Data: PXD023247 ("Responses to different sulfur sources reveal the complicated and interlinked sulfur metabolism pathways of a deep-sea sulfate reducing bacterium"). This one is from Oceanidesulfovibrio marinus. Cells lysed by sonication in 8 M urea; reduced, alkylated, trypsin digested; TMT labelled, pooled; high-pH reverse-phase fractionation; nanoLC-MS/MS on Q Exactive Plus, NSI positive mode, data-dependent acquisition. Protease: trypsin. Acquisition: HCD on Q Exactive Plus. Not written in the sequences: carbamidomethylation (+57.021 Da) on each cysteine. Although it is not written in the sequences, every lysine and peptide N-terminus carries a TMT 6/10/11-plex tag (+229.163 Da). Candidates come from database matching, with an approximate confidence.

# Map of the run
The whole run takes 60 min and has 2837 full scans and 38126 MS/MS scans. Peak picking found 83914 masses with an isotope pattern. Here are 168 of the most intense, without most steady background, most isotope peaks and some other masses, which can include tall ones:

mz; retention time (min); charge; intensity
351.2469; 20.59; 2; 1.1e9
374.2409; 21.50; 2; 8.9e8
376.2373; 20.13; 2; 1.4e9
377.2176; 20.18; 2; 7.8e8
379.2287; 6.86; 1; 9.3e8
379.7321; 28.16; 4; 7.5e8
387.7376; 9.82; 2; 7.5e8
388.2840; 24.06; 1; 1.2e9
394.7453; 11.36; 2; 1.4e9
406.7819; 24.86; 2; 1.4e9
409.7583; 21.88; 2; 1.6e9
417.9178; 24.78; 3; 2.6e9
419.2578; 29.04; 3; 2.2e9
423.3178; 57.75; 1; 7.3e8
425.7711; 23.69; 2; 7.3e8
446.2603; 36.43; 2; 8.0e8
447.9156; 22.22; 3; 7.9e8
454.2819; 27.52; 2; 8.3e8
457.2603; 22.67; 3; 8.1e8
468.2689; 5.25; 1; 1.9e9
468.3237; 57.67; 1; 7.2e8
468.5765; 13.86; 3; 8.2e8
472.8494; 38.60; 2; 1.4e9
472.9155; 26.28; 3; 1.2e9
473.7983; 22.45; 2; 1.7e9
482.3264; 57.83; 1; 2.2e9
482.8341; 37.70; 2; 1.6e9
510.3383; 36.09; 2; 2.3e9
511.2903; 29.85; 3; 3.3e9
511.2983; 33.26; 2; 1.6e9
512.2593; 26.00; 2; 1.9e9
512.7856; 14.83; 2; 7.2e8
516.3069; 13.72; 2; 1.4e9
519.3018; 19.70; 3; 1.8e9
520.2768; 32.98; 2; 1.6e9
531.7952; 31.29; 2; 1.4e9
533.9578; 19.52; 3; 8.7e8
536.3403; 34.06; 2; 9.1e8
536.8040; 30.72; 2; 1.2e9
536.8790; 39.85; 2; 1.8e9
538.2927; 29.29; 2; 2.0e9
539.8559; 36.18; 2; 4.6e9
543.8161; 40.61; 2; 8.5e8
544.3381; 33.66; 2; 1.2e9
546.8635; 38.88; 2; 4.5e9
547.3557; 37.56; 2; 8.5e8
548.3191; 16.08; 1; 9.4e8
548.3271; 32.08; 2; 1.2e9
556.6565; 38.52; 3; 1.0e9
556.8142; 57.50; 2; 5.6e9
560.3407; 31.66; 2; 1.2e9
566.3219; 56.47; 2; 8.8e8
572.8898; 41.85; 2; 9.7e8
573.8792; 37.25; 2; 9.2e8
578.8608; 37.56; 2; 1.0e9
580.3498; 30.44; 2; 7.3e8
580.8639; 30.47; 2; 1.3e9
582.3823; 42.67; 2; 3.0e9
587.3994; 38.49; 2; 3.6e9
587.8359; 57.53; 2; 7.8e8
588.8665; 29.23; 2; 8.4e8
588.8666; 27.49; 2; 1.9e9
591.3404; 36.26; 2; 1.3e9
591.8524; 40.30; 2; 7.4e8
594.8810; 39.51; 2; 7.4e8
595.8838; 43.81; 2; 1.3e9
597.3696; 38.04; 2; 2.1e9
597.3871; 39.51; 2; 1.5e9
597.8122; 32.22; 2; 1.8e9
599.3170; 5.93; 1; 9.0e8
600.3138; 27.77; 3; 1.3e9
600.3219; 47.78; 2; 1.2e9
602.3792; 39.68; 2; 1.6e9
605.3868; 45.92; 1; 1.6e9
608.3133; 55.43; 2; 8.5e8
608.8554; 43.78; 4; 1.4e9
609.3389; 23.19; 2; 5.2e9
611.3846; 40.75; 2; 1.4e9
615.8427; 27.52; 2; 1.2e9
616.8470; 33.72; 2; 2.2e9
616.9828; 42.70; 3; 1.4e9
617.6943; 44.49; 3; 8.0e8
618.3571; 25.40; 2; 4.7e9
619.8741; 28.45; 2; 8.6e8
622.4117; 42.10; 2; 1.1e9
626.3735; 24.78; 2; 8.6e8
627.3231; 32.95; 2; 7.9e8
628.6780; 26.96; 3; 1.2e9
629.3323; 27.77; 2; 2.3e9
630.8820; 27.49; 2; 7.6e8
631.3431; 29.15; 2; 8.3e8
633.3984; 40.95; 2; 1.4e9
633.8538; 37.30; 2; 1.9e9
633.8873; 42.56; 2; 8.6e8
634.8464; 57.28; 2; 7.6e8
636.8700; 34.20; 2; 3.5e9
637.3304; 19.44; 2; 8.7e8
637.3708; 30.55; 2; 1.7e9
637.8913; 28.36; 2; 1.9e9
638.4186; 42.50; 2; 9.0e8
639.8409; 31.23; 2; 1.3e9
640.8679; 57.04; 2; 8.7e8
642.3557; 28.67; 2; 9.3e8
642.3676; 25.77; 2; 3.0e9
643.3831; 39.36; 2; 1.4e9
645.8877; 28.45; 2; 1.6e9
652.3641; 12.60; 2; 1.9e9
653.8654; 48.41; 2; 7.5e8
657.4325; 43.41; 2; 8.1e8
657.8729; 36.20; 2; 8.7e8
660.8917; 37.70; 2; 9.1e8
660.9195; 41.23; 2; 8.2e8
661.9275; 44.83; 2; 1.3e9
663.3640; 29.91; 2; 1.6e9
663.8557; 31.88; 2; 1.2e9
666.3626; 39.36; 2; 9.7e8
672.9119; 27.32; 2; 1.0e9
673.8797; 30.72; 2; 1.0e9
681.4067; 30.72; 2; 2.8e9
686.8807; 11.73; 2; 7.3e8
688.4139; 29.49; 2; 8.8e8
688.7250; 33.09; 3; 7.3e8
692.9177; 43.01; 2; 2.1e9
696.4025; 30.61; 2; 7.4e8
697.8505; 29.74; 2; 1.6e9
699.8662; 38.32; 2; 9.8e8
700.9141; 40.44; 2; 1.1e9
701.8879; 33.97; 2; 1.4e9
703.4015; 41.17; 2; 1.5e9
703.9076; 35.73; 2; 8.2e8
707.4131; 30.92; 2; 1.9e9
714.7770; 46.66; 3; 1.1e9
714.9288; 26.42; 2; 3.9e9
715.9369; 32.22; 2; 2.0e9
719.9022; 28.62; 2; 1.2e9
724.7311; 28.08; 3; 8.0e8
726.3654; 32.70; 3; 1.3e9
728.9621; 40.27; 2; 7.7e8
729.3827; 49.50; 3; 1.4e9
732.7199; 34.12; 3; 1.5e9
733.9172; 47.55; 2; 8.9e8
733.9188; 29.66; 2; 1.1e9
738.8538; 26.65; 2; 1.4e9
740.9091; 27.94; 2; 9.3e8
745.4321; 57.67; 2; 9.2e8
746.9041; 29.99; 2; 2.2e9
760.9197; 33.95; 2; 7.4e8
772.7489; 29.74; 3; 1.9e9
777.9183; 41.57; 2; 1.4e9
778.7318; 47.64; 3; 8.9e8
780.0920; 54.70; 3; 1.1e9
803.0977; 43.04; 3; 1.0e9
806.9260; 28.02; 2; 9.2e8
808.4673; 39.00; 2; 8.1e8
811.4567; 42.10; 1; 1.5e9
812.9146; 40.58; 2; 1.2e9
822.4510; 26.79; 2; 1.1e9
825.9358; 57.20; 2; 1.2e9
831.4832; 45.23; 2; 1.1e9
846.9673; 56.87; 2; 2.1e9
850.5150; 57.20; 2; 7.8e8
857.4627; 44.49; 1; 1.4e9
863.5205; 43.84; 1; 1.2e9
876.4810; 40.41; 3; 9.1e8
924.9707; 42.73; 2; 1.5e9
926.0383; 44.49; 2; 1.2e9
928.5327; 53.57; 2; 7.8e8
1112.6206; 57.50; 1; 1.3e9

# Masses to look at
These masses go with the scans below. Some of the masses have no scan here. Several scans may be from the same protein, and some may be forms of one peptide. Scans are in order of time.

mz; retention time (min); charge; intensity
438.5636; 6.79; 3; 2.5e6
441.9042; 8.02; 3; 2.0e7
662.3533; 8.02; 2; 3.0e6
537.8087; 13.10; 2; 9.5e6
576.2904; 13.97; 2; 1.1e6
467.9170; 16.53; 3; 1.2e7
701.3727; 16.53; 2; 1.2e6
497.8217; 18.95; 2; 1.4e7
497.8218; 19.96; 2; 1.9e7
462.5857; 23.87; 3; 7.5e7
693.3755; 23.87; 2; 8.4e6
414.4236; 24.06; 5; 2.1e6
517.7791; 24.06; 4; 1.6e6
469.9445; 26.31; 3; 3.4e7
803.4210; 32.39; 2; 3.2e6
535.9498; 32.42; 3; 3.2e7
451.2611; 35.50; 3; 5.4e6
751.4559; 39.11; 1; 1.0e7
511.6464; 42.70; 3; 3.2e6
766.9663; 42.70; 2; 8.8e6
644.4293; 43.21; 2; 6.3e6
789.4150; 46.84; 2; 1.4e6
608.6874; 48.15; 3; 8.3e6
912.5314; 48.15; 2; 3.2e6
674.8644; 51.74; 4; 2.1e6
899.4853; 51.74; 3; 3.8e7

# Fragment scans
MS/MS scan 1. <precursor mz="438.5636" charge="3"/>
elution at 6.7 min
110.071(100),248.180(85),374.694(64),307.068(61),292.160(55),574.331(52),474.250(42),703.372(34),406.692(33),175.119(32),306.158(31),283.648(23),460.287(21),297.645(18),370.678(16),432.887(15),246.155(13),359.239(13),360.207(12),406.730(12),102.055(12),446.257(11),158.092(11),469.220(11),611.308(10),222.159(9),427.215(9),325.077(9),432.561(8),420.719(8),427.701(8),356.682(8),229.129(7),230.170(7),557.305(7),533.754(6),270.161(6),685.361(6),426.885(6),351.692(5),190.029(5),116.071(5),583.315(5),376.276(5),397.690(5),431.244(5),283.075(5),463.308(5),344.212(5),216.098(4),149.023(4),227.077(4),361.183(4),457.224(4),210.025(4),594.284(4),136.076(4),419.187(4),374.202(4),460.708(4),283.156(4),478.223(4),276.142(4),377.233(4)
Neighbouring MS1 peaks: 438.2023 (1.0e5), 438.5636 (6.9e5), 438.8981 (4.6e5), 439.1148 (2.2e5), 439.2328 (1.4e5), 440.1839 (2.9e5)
Ions assigned: -
Candidate: unknown

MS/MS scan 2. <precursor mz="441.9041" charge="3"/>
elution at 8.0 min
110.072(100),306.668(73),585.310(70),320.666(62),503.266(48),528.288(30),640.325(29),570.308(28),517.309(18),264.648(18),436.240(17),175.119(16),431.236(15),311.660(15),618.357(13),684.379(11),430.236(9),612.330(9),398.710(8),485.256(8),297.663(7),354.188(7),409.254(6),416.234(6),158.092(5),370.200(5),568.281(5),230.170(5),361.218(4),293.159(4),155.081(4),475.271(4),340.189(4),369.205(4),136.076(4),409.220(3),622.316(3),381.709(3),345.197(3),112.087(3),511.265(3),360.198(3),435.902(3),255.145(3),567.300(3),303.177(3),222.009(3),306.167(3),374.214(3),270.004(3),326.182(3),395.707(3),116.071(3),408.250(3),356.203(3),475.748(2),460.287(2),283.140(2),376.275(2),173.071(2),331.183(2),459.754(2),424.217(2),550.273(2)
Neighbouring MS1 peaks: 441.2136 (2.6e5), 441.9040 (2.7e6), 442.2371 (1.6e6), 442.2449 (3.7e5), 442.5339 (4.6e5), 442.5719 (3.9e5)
Ions assigned: 110.072 imm(H), 585.310 y7, 320.666 b4²⁺, 503.266 b3, 528.288 y6, 640.325 b4, 264.648 y6²⁺, 175.119 y1, 431.236 y5, 311.660 b4-H2O²⁺, 684.379 y8, 612.330 a4, 398.710 b6²⁺, 485.256 b3-H2O, 416.234 b2, 158.092 y1-NH3, 370.200 b5²⁺, 568.281 y7-NH3, 230.170 whole tag, 293.159 y7²⁺, 155.081 int(GP), 475.271 a3, 622.316 b4-H2O, 345.197 b1, 112.087 imm(R-NH3), 511.265 b9²⁺, 435.902 parent-H2O³⁺, 303.177 y3, 374.214 y4, 356.203 y4-H2O, 475.748 b8²⁺, 283.140 int(GPGA)
Candidate: DASHVGPGAAGR
Estimated probability: 0.99
From: DNA mismatch repair protein MutL (mutL, A0ABX6NL73)

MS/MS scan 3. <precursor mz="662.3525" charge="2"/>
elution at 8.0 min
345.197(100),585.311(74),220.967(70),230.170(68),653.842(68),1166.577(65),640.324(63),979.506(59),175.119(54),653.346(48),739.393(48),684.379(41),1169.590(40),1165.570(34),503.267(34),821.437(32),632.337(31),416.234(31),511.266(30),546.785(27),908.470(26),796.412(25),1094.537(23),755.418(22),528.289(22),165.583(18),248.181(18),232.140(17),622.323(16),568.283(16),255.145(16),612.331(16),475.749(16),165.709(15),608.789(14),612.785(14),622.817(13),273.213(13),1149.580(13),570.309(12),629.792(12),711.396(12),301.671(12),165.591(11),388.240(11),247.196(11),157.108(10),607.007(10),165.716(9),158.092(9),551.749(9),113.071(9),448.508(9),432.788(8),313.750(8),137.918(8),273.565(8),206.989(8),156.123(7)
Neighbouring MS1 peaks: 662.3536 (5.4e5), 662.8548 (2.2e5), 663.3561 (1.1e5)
Same neutral mass as scan 2, in a different charge state and at about the same time. Recurring here: that scan's b3, b4, b8²⁺, b9²⁺, y1, y6, y7 and y8.
Ions assigned: 345.197 b1, 585.311 y7, 230.170 whole tag, 653.842 parent-NH3²⁺, 640.324 b4, 979.506 y11, 175.119 y1, 653.346 parent-H2O²⁺, 739.393 b5, 684.379 y8, 503.267 b3, 821.437 y9, 416.234 b2, 511.266 b9²⁺, 546.785 b10²⁺, 908.470 y10, 796.412 b6, 528.289 y6, 232.140 y2, 568.283 y7-NH3, 612.331 a4, 475.749 b8²⁺, 1149.580 b11, 711.396 a5, 388.240 a2, 157.108 y1-H2O, 158.092 y1-NH3
Candidate: DASHVGPGAAGR
Estimated probability: 0.99
From: DNA mismatch repair protein MutL (mutL, A0ABX6NL73)

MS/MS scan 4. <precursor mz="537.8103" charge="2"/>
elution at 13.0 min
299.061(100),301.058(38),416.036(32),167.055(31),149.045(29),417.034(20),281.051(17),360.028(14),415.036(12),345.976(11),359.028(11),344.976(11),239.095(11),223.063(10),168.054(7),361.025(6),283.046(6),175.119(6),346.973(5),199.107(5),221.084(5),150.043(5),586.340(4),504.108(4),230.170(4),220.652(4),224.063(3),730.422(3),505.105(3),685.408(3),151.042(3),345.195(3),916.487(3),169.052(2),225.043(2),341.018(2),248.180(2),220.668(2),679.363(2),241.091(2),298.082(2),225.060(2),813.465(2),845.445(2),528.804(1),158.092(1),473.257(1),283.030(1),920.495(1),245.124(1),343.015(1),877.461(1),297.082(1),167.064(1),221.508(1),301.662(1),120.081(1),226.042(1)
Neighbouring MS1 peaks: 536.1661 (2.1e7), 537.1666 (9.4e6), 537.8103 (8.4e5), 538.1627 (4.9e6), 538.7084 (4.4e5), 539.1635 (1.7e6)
Ions assigned: 175.119 y1, 586.340 b4, 230.170 whole tag, 730.422 y7, 685.408 b5, 345.195 b1, 813.465 b6, 528.804 parent-H2O²⁺, 158.092 y1-NH3, 473.257 b3, 245.124 y2-NH3
Candidate: DGAIVQSR
Estimated probability: 0.90
From: Tetratricopeptide repeat protein (E8L03_02395, A0ABX6NB79)

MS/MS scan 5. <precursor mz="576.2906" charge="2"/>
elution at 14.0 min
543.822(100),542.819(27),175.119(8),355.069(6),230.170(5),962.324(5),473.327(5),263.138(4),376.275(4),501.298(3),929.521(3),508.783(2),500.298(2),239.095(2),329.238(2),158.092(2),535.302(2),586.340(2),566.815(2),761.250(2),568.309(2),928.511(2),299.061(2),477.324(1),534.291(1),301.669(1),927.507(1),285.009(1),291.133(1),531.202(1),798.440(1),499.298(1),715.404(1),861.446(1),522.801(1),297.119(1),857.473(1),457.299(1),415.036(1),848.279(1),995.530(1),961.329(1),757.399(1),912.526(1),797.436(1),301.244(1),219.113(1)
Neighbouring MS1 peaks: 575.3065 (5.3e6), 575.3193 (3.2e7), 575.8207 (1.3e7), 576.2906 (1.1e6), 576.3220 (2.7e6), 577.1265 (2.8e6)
Ions assigned: -
Candidate: none found

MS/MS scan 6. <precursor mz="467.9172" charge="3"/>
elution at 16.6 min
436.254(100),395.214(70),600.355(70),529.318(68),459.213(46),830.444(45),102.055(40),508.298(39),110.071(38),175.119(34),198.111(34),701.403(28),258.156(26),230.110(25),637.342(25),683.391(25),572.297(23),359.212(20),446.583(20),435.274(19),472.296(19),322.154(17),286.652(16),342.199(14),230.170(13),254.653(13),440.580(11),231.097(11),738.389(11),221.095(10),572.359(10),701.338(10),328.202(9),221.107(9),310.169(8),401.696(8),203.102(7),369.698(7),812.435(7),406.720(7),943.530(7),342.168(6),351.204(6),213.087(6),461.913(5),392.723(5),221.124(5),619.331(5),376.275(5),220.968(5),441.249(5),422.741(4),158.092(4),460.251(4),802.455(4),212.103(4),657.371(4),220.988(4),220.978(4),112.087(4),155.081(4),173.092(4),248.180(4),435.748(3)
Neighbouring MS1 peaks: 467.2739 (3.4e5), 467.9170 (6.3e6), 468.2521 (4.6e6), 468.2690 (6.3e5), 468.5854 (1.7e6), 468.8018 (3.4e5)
Ions assigned: 395.214 y3-CH4SO, 600.355 b4, 529.318 b3, 459.213 y3, 830.444 b6, 102.055 imm(E), 508.298 y4-CH4SO, 110.071 imm(H), 175.119 y1, 198.111 y3-CH4SO²⁺, 701.403 b5, 258.156 y2-CH4SO, 230.110 y3²⁺, 637.342 y5-CH4SO, 683.391 b5-H2O, 572.297 y4, 359.212 b1, 446.583 parent-CH4SO³⁺, 472.296 b2, 322.154 y2, 286.652 y4²⁺, 230.170 whole tag, 254.653 y4-CH4SO²⁺, 231.097 int(TE), 738.389 y6-CH4SO, 572.359 a4, 701.338 y5, 401.696 y6²⁺, 203.102 int(TE-CO), 369.698 y6-CH4SO²⁺, 812.435 b6-H2O, 943.530 b7, 342.168 y5-H2O²⁺, 213.087 int(TE-H2O), 461.913 parent-H2O³⁺, 158.092 y1-NH3, 802.455 a6, 112.087 imm(R-NH3), 155.081 int(AT-H2O), 173.092 int(AT)
Candidate: ELGATEIHM(ox)R
Estimated probability: 0.99
From: Amidophosphoribosyltransferase (purF, A0A6P1ZEC1)

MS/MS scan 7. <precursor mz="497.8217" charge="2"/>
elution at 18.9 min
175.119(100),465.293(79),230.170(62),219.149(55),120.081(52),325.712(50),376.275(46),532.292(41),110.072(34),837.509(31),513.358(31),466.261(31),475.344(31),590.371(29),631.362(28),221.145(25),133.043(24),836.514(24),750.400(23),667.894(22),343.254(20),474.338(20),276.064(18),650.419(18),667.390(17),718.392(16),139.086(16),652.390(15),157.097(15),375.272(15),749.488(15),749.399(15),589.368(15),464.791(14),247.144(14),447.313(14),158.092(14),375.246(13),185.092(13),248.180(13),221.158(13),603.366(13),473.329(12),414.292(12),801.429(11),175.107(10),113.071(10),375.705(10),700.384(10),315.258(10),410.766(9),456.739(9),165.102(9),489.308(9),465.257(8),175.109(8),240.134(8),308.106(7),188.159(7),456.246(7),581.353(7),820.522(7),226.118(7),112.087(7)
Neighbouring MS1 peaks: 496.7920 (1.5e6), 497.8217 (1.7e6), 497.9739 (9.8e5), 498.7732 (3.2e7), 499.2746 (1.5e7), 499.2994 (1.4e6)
Ions assigned: 175.119 y1, 230.170 whole tag, 110.072 imm(H), 513.358 b3, 343.254 b1, 652.390 y6, 158.092 y1-NH3, 414.292 b2, 315.258 a1, 410.766 b6²⁺, 489.308 parent-NH3²⁺, 465.257 y4-NH3, 581.353 y5, 820.522 b6, 112.087 imm(R-NH3)
Candidate: IAVGHIR
Estimated probability: 0.80
From: Amidophosphoribosyltransferase (purF, A0A6P1ZEC1), if the peptide is right

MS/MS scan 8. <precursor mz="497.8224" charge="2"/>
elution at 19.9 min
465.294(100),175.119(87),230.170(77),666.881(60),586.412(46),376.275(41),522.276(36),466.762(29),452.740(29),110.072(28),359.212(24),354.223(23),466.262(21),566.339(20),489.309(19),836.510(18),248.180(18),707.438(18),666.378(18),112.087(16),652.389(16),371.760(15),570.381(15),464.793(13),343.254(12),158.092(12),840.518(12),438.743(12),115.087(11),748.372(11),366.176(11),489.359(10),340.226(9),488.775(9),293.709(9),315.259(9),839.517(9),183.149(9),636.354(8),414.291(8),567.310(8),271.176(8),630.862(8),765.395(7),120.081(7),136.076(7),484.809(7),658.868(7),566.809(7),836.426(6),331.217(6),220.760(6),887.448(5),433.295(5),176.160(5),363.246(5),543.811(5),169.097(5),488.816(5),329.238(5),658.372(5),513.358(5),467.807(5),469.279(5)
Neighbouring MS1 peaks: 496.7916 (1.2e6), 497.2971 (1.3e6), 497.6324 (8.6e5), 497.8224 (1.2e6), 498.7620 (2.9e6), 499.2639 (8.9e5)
Ions assigned: 175.119 y1, 230.170 whole tag, 110.072 imm(H), 354.223 b5²⁺, 489.309 parent-NH3²⁺, 707.438 b5, 112.087 imm(R-NH3), 652.389 y6, 570.381 b4, 343.254 b1, 158.092 y1-NH3, 315.259 a1, 414.291 b2, 271.176 y2-NH3, 488.816 parent-H2O²⁺, 513.358 b3
Candidate: IAVGHIR
Estimated probability: 0.99
From: Amidophosphoribosyltransferase (purF, A0A6P1ZEC1)

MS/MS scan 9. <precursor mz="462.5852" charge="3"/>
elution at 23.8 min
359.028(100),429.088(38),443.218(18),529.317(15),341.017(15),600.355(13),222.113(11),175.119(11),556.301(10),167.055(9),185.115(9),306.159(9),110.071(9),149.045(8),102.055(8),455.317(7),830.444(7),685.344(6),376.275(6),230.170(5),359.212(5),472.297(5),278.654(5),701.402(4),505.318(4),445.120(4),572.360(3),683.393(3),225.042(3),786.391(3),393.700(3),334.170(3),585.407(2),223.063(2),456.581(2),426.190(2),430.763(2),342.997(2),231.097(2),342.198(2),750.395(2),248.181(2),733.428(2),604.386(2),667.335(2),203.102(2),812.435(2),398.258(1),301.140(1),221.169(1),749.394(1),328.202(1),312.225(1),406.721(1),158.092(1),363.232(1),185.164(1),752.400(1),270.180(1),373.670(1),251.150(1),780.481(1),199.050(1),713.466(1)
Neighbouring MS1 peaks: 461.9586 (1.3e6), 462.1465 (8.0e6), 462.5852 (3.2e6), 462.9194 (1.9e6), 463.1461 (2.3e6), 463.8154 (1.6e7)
Against scan 6, this peptide measures about 16.00 Da lighter. Shared peaks include that scan's b1, b2, b3, b4, b5, b6 and y1. Moved by the same mass, divided by the ion's charge: scan 6's y2 to 306.159, y3 to 443.218, y3²⁺ to 222.113, y4 to 556.301, y4²⁺ to 278.654.
Ions assigned: 443.218 y3, 529.317 b3, 600.355 b4, 222.113 y3²⁺, 175.119 y1, 556.301 y4, 306.159 y2, 110.071 imm(H), 102.055 imm(E), 830.444 b6, 685.344 y5, 230.170 whole tag, 359.212 b1, 472.297 b2, 278.654 y4²⁺, 701.402 b5, 572.360 a4, 683.393 b5-H2O, 786.391 y6, 393.700 y6²⁺, 334.170 y5-H2O²⁺, 456.581 parent-H2O³⁺, 426.190 y3-NH3, 667.335 y5-H2O, 812.435 b6-H2O, 158.092 y1-NH3
Candidate: ELGATEIHMR
Estimated probability: 0.99
From: Amidophosphoribosyltransferase (purF, A0A6P1ZEC1)

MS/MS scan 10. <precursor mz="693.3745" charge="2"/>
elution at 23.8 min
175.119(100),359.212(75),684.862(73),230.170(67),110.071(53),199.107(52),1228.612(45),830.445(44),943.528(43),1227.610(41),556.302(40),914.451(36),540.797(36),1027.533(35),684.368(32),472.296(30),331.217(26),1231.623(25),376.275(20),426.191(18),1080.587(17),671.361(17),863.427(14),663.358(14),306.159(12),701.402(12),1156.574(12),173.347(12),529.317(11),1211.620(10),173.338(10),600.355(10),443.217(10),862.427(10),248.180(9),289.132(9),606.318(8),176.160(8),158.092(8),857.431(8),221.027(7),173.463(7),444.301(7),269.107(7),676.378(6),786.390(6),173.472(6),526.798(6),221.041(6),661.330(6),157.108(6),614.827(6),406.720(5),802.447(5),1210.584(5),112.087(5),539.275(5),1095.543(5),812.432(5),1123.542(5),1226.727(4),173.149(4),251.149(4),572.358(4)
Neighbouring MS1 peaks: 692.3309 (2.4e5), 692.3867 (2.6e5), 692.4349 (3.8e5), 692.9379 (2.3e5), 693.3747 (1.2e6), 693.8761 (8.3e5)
Same neutral mass as scan 9, at another charge and at about the same time. The peaks in common include that scan's b4, b5, b6, y1, y2, y3, y4 and y6.
Ions assigned: 175.119 y1, 359.212 b1, 684.862 parent-NH3²⁺, 230.170 whole tag, 110.071 imm(H), 830.445 b6, 943.528 b7, 556.302 y4, 914.451 y8, 540.797 b8²⁺, 1027.533 y9, 684.368 parent-H2O²⁺, 472.296 b2, 331.217 a1, 426.191 y3-NH3, 1080.587 b8, 306.159 y2, 701.402 b5, 529.317 b3, 1211.620 b9, 600.355 b4, 443.217 y3, 289.132 y2-NH3, 606.318 b9²⁺, 158.092 y1-NH3, 857.431 y7, 444.301 a2, 269.107 int(HM), 786.390 y6, 157.108 y1-H2O, 802.447 a6, 112.087 imm(R-NH3), 539.275 y4-NH3, 812.432 b6-H2O, 251.149 int(IH), 572.358 a4
Candidate: ELGATEIHMR
Estimated probability: 0.99
From: Amidophosphoribosyltransferase (purF, A0A6P1ZEC1)

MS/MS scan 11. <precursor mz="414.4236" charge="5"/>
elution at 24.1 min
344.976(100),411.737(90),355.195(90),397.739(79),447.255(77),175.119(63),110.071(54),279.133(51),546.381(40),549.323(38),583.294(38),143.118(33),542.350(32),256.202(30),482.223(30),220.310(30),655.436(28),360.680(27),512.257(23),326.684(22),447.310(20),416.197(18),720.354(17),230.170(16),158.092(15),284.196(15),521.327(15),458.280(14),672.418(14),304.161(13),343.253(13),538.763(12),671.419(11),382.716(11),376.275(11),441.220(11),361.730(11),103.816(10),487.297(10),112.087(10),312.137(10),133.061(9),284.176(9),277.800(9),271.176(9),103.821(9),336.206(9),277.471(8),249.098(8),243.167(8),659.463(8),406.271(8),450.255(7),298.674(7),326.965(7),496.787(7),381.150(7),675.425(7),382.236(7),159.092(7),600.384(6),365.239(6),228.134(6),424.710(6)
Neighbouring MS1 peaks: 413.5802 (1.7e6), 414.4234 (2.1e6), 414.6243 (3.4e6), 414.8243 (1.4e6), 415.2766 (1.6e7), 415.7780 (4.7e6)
Ions assigned: 411.737 b6²⁺, 355.195 b5²⁺, 447.255 b7²⁺, 175.119 y1, 110.071 imm(H), 583.294 y5, 482.223 y8²⁺, 360.680 y6²⁺, 512.257 y4, 326.684 b4²⁺, 416.197 y7-NH3²⁺, 720.354 y6, 230.170 whole tag, 158.092 y1-NH3, 284.196 int(LAV), 458.280 b2, 304.161 y2, 343.253 b1, 538.763 y9²⁺, 441.220 y3, 112.087 imm(R-NH3), 496.787 b8²⁺, 381.150 int(DQH), 228.134 int(GGL), 424.710 y7²⁺
Candidate: LDHGGLAVLDQHAAHER
Estimated probability: 0.99
From: DNA mismatch repair protein MutL (mutL, A0ABX6NL73)

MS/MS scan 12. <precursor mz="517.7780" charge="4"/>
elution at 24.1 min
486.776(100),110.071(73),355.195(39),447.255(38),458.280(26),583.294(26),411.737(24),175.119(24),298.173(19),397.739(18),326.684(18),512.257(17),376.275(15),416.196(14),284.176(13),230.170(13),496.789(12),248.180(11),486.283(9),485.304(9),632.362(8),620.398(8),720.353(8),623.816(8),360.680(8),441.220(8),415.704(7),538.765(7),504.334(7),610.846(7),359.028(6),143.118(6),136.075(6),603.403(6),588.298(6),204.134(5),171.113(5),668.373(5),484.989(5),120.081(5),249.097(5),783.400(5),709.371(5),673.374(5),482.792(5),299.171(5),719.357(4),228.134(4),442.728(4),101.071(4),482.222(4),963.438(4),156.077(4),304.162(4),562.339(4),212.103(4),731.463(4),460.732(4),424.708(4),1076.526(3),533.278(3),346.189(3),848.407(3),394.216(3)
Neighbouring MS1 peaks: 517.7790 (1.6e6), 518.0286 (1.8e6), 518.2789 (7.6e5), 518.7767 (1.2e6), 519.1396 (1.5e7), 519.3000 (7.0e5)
Same neutral mass as scan 11, at another charge and at about the same time. The peaks in common include scan 11's y3, y4, y5, y6, y6²⁺, y7²⁺, y8²⁺ and y9²⁺.
Ions assigned: 110.071 imm(H), 355.195 b5²⁺, 447.255 b7²⁺, 458.280 b2, 583.294 y5, 411.737 b6²⁺, 175.119 y1, 298.173 b3²⁺, 326.684 b4²⁺, 512.257 y4, 416.196 y7-NH3²⁺, 230.170 whole tag, 496.789 b8²⁺, 720.353 y6, 623.816 y11²⁺, 360.680 y6²⁺, 441.220 y3, 415.704 y7-H2O²⁺, 538.765 y9²⁺, 610.846 b10²⁺, 143.118 int(GL-CO), 588.298 y10²⁺, 171.113 int(GL), 299.171 int(GGLA), 228.134 int(GGL), 101.071 imm(Q), 482.222 y8²⁺, 963.438 y8, 304.162 y2, 424.708 y7²⁺, 1076.526 y9, 346.189 b5-H2O²⁺, 848.407 y7
Candidate: LDHGGLAVLDQHAAHER
Estimated probability: 0.99
From: DNA mismatch repair protein MutL (mutL, A0ABX6NL73)

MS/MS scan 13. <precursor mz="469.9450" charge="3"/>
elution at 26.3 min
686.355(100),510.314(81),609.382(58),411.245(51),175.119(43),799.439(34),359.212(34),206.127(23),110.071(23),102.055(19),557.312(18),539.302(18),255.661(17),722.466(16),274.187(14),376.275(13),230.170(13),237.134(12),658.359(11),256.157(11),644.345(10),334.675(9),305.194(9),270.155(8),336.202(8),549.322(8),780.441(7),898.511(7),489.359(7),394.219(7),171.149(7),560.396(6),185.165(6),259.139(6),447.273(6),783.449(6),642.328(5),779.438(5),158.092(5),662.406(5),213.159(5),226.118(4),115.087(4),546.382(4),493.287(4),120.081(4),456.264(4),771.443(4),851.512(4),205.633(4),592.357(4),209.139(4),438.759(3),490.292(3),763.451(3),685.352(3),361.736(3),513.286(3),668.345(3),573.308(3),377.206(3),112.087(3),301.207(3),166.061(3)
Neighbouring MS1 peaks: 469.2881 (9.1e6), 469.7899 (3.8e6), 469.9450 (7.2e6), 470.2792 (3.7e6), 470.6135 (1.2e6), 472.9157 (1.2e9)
Ions assigned: -
Candidate: unidentified

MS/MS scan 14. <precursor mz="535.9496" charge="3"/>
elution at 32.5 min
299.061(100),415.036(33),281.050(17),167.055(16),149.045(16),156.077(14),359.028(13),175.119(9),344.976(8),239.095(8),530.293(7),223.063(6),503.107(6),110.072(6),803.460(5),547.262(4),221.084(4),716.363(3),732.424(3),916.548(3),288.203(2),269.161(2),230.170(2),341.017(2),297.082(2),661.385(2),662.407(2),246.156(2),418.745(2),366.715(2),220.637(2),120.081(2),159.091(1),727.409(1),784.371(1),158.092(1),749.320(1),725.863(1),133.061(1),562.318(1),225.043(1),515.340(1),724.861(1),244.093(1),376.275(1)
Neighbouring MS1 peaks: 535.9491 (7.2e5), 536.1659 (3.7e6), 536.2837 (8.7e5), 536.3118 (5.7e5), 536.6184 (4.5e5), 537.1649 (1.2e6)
Ions assigned: 175.119 y1, 530.293 b8²⁺, 547.262 y4, 716.363 b11²⁺, 230.170 whole tag, 120.081 imm(F), 159.091 imm(W), 727.409 b5-NH3, 158.092 y1-NH3, 749.320 y6
Candidate: FRPGGLSDWADR
Estimated probability: 0.90
From: Tetratricopeptide repeat protein (E8L03_02395, A0ABX6NB79)

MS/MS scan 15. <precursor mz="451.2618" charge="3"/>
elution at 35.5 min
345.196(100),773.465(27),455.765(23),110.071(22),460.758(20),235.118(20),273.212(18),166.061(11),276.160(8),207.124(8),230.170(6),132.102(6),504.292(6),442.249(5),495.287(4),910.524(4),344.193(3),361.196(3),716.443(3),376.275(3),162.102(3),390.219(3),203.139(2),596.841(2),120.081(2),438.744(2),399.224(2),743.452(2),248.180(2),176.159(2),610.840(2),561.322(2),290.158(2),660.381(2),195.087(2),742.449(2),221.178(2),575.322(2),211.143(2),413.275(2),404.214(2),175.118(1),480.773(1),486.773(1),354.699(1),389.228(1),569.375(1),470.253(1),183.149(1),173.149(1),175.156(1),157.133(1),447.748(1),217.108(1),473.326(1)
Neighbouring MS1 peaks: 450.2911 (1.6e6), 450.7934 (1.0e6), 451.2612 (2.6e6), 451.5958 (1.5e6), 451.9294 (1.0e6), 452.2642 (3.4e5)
Ions assigned: 345.196 b1, 773.465 y7, 455.765 y8²⁺, 110.071 imm(H), 235.118 int(PH), 207.124 int(PH-CO), 230.170 whole tag, 132.102 y1, 504.292 y9²⁺, 442.249 b2, 910.524 y8, 361.196 int(GFR), 716.443 y6, 203.139 y2, 120.081 imm(F), 610.840 b9²⁺, 290.158 b3²⁺, 195.087 int(HG), 575.322 b8²⁺, 211.143 int(PL), 413.275 y4, 569.375 y5, 470.253 b6²⁺, 183.149 int(PL-CO)
Candidate: DPHGFRPLAL
Estimated probability: 0.99
From: Amidophosphoribosyltransferase (purF, A0A6P1ZEC1)

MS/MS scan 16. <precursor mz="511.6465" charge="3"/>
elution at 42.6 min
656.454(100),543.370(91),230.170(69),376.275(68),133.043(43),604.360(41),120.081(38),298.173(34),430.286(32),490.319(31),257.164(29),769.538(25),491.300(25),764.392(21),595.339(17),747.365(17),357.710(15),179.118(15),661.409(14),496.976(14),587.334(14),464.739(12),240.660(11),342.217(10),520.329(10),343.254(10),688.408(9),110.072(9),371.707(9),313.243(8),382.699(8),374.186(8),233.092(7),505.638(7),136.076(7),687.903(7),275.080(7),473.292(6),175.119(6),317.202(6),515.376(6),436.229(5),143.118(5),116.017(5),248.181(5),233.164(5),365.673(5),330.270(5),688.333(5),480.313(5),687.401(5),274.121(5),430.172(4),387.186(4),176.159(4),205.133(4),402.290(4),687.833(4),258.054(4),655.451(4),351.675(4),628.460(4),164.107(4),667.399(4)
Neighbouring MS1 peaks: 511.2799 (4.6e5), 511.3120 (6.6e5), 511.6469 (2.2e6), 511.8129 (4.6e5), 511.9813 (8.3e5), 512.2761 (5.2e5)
Ions assigned: 656.454 b4, 543.370 b3, 230.170 whole tag, 376.275 y1, 133.043 imm(C(cam)), 604.360 y3, 430.286 b2, 490.319 y2, 769.538 b5, 764.392 y4, 747.365 y4-NH3, 587.334 y3-NH3, 382.699 y4²⁺, 374.186 y4-NH3²⁺, 505.638 parent-H2O³⁺, 275.080 int(CN), 473.292 y2-NH3, 317.202 b1, 515.376 a3, 274.121 int(LC), 402.290 a2, 628.460 a4
Candidate: SLILLCNNK
Estimated probability: 0.99
From: Amidophosphoribosyltransferase (purF, A0A6P1ZEC1)

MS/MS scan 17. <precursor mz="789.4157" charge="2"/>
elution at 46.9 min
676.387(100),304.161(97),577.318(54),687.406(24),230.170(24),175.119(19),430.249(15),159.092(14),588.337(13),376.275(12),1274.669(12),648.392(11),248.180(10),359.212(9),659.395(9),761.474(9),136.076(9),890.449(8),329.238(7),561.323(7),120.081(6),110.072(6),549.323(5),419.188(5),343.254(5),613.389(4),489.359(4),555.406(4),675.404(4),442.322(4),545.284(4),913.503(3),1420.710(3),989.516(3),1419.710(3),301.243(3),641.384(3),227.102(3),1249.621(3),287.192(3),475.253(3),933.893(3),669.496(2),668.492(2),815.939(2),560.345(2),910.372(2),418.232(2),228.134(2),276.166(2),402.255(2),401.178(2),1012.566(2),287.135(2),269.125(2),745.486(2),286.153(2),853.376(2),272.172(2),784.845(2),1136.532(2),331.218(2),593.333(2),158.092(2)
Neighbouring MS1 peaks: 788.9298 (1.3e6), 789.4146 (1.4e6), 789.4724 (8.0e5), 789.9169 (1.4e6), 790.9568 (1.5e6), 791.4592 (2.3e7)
Ions assigned: 304.161 y2, 687.406 b5, 230.170 whole tag, 175.119 y1, 588.337 b4, 1274.669 b10, 120.081 imm(F), 419.188 y3, 913.503 b7, 287.192 b1, 475.253 b3, 560.345 a4, 418.232 b2, 401.178 y3-H2O, 1012.566 b8, 287.135 y2-NH3, 286.153 y2-H2O, 158.092 y1-NH3
Candidate: GMGLVPEVFN(deam)ER
Estimated probability: 0.99
From: Amidophosphoribosyltransferase (purF, A0A6P1ZEC1)

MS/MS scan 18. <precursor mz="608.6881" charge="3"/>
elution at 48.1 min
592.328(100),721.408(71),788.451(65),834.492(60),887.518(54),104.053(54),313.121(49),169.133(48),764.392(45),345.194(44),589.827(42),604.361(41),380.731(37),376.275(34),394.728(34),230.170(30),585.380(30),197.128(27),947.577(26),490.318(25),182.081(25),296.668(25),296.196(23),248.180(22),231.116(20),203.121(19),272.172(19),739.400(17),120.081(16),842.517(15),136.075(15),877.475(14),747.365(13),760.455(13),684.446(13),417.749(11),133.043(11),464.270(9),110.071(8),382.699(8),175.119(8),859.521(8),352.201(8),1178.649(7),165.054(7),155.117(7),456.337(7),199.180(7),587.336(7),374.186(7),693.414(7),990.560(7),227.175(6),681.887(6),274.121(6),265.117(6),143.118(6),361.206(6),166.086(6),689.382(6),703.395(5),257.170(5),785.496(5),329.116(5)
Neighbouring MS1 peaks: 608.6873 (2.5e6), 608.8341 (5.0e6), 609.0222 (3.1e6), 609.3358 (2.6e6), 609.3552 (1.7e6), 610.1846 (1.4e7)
Compared with scan 16, the neutral mass is about 291.12 Da heavier. The peaks in common include that scan's y1, y2, y3, y4 and y4²⁺. Shifted by that mass: that scan's b2 to 721.408 (b5 here), b3 to 834.492 (b6 here), b4 to 947.577 (b7 here).
Ions assigned: 721.408 b5, 834.492 b6, 764.392 y4, 604.361 y3, 376.275 y1, 230.170 whole tag, 947.577 b7, 490.318 y2, 136.075 imm(Y), 877.475 y5, 747.365 y4-NH3, 133.043 imm(C(cam)), 382.699 y4²⁺, 587.336 y3-NH3, 374.186 y4-NH3²⁺, 693.414 a5, 990.560 y6, 703.395 b5-H2O
Candidate: GAYSLILLCNNK
Estimated probability: 0.99
From: Amidophosphoribosyltransferase (purF, A0A6P1ZEC1)

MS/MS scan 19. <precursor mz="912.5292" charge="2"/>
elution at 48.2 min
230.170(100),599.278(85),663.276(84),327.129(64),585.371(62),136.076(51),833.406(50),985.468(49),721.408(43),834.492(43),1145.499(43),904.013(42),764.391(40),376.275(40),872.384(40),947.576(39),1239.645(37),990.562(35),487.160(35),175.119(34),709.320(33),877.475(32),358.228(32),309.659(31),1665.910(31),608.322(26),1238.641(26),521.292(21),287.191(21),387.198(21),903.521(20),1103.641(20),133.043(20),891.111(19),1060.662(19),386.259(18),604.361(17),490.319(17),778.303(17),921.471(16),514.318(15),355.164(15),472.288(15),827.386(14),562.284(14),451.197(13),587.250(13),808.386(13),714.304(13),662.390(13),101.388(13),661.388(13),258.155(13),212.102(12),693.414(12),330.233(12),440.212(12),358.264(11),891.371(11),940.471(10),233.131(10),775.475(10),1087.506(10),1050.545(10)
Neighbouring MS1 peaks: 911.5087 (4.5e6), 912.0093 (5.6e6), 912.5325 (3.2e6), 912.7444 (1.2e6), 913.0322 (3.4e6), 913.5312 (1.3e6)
The same neutral mass as scan 18, at another charge and at about the same time. Shared peaks include scan 18's b6, b7, y1, y2, y3, y4, y5 and y6.
Ions assigned: 230.170 whole tag, 136.076 imm(Y), 721.408 b5, 834.492 b6, 904.013 parent-NH3²⁺, 764.391 y4, 376.275 y1, 947.576 b7, 990.562 y6, 877.475 y5, 358.228 b2, 608.322 b4, 521.292 b3, 287.191 b1, 903.521 parent-H2O²⁺, 1103.641 y7, 133.043 imm(C(cam)), 1060.662 b8, 604.361 y3, 490.319 y2, 693.414 a5, 330.233 a2, 358.264 y1-H2O
Candidate: GAYSLILLCNNK
Estimated probability: 0.99
From: Amidophosphoribosyltransferase (purF, A0A6P1ZEC1)
Likely interfering peptide: GVQFIGAGYDIPSIR [z=2] - 175.119 y1, 386.259 b2, 472.288 y4, 514.318 b3, 585.371 y5, 661.388 b4

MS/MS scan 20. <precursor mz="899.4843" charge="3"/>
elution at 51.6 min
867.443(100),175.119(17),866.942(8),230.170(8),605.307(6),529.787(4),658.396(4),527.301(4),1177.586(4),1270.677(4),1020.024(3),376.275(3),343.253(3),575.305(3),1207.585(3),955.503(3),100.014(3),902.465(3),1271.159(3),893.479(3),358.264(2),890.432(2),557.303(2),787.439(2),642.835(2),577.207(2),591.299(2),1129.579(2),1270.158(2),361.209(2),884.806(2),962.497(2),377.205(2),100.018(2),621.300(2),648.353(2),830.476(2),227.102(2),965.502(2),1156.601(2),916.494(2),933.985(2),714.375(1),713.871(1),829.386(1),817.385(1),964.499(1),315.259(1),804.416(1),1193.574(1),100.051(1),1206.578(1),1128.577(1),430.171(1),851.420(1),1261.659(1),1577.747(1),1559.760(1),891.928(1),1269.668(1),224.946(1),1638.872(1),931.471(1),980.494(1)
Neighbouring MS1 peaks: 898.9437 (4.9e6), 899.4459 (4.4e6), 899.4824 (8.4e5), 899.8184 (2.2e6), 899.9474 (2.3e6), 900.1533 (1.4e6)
Ions assigned: 175.119 y1, 230.170 whole tag, 529.787 b7²⁺, 658.396 b4, 1177.586 y22²⁺, 1020.024 y19²⁺, 343.253 b1, 955.503 y18²⁺, 902.465 b6, 893.479 parent-H2O³⁺, 787.439 b5, 642.835 b9²⁺, 962.497 b16²⁺, 830.476 y8, 933.985 b15²⁺, 714.375 b11²⁺ iso1, 713.871 b11²⁺, 315.259 a1, 804.416 b13-NH3²⁺, 1261.659 b22²⁺, 1638.872 y16
Candidate: ISLDEDRPEAAPTLEGLATALER
Estimated probability: 0.90
From: Tetratricopeptide repeat protein (E8L03_02395, A0ABX6NB79)
Likely interfering peptide: M(ox)VDFEIPDAMLDR [z=2] - 591.299 b3, 605.307 y5, 817.385 y7, 980.494 b6, 1206.578 y10

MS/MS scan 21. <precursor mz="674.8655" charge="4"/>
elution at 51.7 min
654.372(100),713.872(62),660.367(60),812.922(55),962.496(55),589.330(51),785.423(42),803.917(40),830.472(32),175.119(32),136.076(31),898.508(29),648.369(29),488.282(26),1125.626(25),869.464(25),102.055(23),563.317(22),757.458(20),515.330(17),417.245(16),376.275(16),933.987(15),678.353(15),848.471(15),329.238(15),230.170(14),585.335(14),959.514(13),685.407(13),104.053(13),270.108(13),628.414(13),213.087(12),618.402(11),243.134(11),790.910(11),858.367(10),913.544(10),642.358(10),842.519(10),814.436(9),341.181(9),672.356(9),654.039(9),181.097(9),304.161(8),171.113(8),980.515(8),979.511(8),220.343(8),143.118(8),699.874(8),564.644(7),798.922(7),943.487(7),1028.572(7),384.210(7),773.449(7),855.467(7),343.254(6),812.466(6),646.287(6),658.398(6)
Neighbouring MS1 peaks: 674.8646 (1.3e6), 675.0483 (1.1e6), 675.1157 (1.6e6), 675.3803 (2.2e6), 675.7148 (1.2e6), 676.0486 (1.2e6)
The same neutral mass as scan 20, at another charge and at about the same time. Shared peaks include scan 20's b1, b4, b11²⁺, b15²⁺, b16²⁺, y1 and y8.
Ions assigned: 713.872 b11²⁺, 660.367 y6, 812.922 b13²⁺, 962.496 b16²⁺, 589.330 y5, 803.917 b13-H2O²⁺, 830.472 y8, 175.119 y1, 488.282 y4, 869.464 b14²⁺, 102.055 imm(E), 417.245 y3, 933.987 b15²⁺, 678.353 b10²⁺, 230.170 whole tag, 959.514 y9, 243.134 int(LE), 642.358 y6-H2O, 341.181 int(AAPT), 304.161 y2, 171.113 int(GL), 143.118 int(GL-CO), 773.449 y7, 343.254 b1, 812.466 y8-H2O, 658.398 b4
Candidate: ISLDEDRPEAAPTLEGLATALER
Estimated probability: 0.99
From: Tetratricopeptide repeat protein (E8L03_02395, A0ABX6NB79)
Likely interfering peptide: VPETELPDGVEIGAVLR [z=3] - 515.330 y5, 628.414 y6, 757.458 y7, 785.423 b5, 898.508 b6, 913.544 y9, 1028.572 y10, 1125.626 y11

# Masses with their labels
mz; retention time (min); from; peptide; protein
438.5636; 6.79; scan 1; no label; -
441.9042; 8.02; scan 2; DASHVGPGAAGR; mutL
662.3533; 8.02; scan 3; DASHVGPGAAGR; mutL
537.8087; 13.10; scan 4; DGAIVQSR; Tetratricopeptide repeat protein (A0ABX6NB79)
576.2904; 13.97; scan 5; no label; -
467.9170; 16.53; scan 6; ELGATEIHM(ox)R; purF
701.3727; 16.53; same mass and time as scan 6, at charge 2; ELGATEIHM(ox)R; purF
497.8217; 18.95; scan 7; IAVGHIR (uncertain); purF, if the peptide is right
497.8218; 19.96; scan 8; IAVGHIR; purF
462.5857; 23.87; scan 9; ELGATEIHMR; purF
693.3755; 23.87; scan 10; ELGATEIHMR; purF
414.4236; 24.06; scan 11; LDHGGLAVLDQHAAHER; mutL
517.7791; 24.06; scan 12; LDHGGLAVLDQHAAHER; mutL
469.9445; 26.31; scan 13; no label; -
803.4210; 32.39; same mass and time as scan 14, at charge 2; FRPGGLSDWADR; Tetratricopeptide repeat protein (A0ABX6NB79)
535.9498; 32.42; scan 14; FRPGGLSDWADR; Tetratricopeptide repeat protein (A0ABX6NB79)
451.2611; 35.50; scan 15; DPHGFRPLAL; purF
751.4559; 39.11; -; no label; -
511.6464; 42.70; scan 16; SLILLCNNK; purF
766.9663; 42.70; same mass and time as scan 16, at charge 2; SLILLCNNK; purF
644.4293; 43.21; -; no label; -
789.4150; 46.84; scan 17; GMGLVPEVFN(deam)ER; purF
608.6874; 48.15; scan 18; GAYSLILLCNNK; purF
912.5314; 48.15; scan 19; GAYSLILLCNNK; purF
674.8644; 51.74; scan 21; ISLDEDRPEAAPTLEGLATALER; Tetratricopeptide repeat protein (A0ABX6NB79)
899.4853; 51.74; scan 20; ISLDEDRPEAAPTLEGLATALER; Tetratricopeptide repeat protein (A0ABX6NB79)

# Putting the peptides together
- Scans 2, 3, 11 and 12: 2 peptides of DNA mismatch repair protein MutL (mutL, A0ABX6NL73). These scans cover residues 441-452 and 469-485 of its 631 residues.
- Scans 4, 14, 20 and 21: 3 peptides of Tetratricopeptide repeat protein (E8L03_02395, A0ABX6NB79). These scans cover residues 32-43, 122-129 and 175-197 of its 255 residues.
- Scans 6, 8, 9, 10, 15, 16, 17, 18 and 19: 6 peptides of Amidophosphoribosyltransferase (purF, A0A6P1ZEC1). These scans cover residues 51-62, 72-78, 162-173, 179-188 and 369-378 of its 467 residues. Scan 7 may belong here too.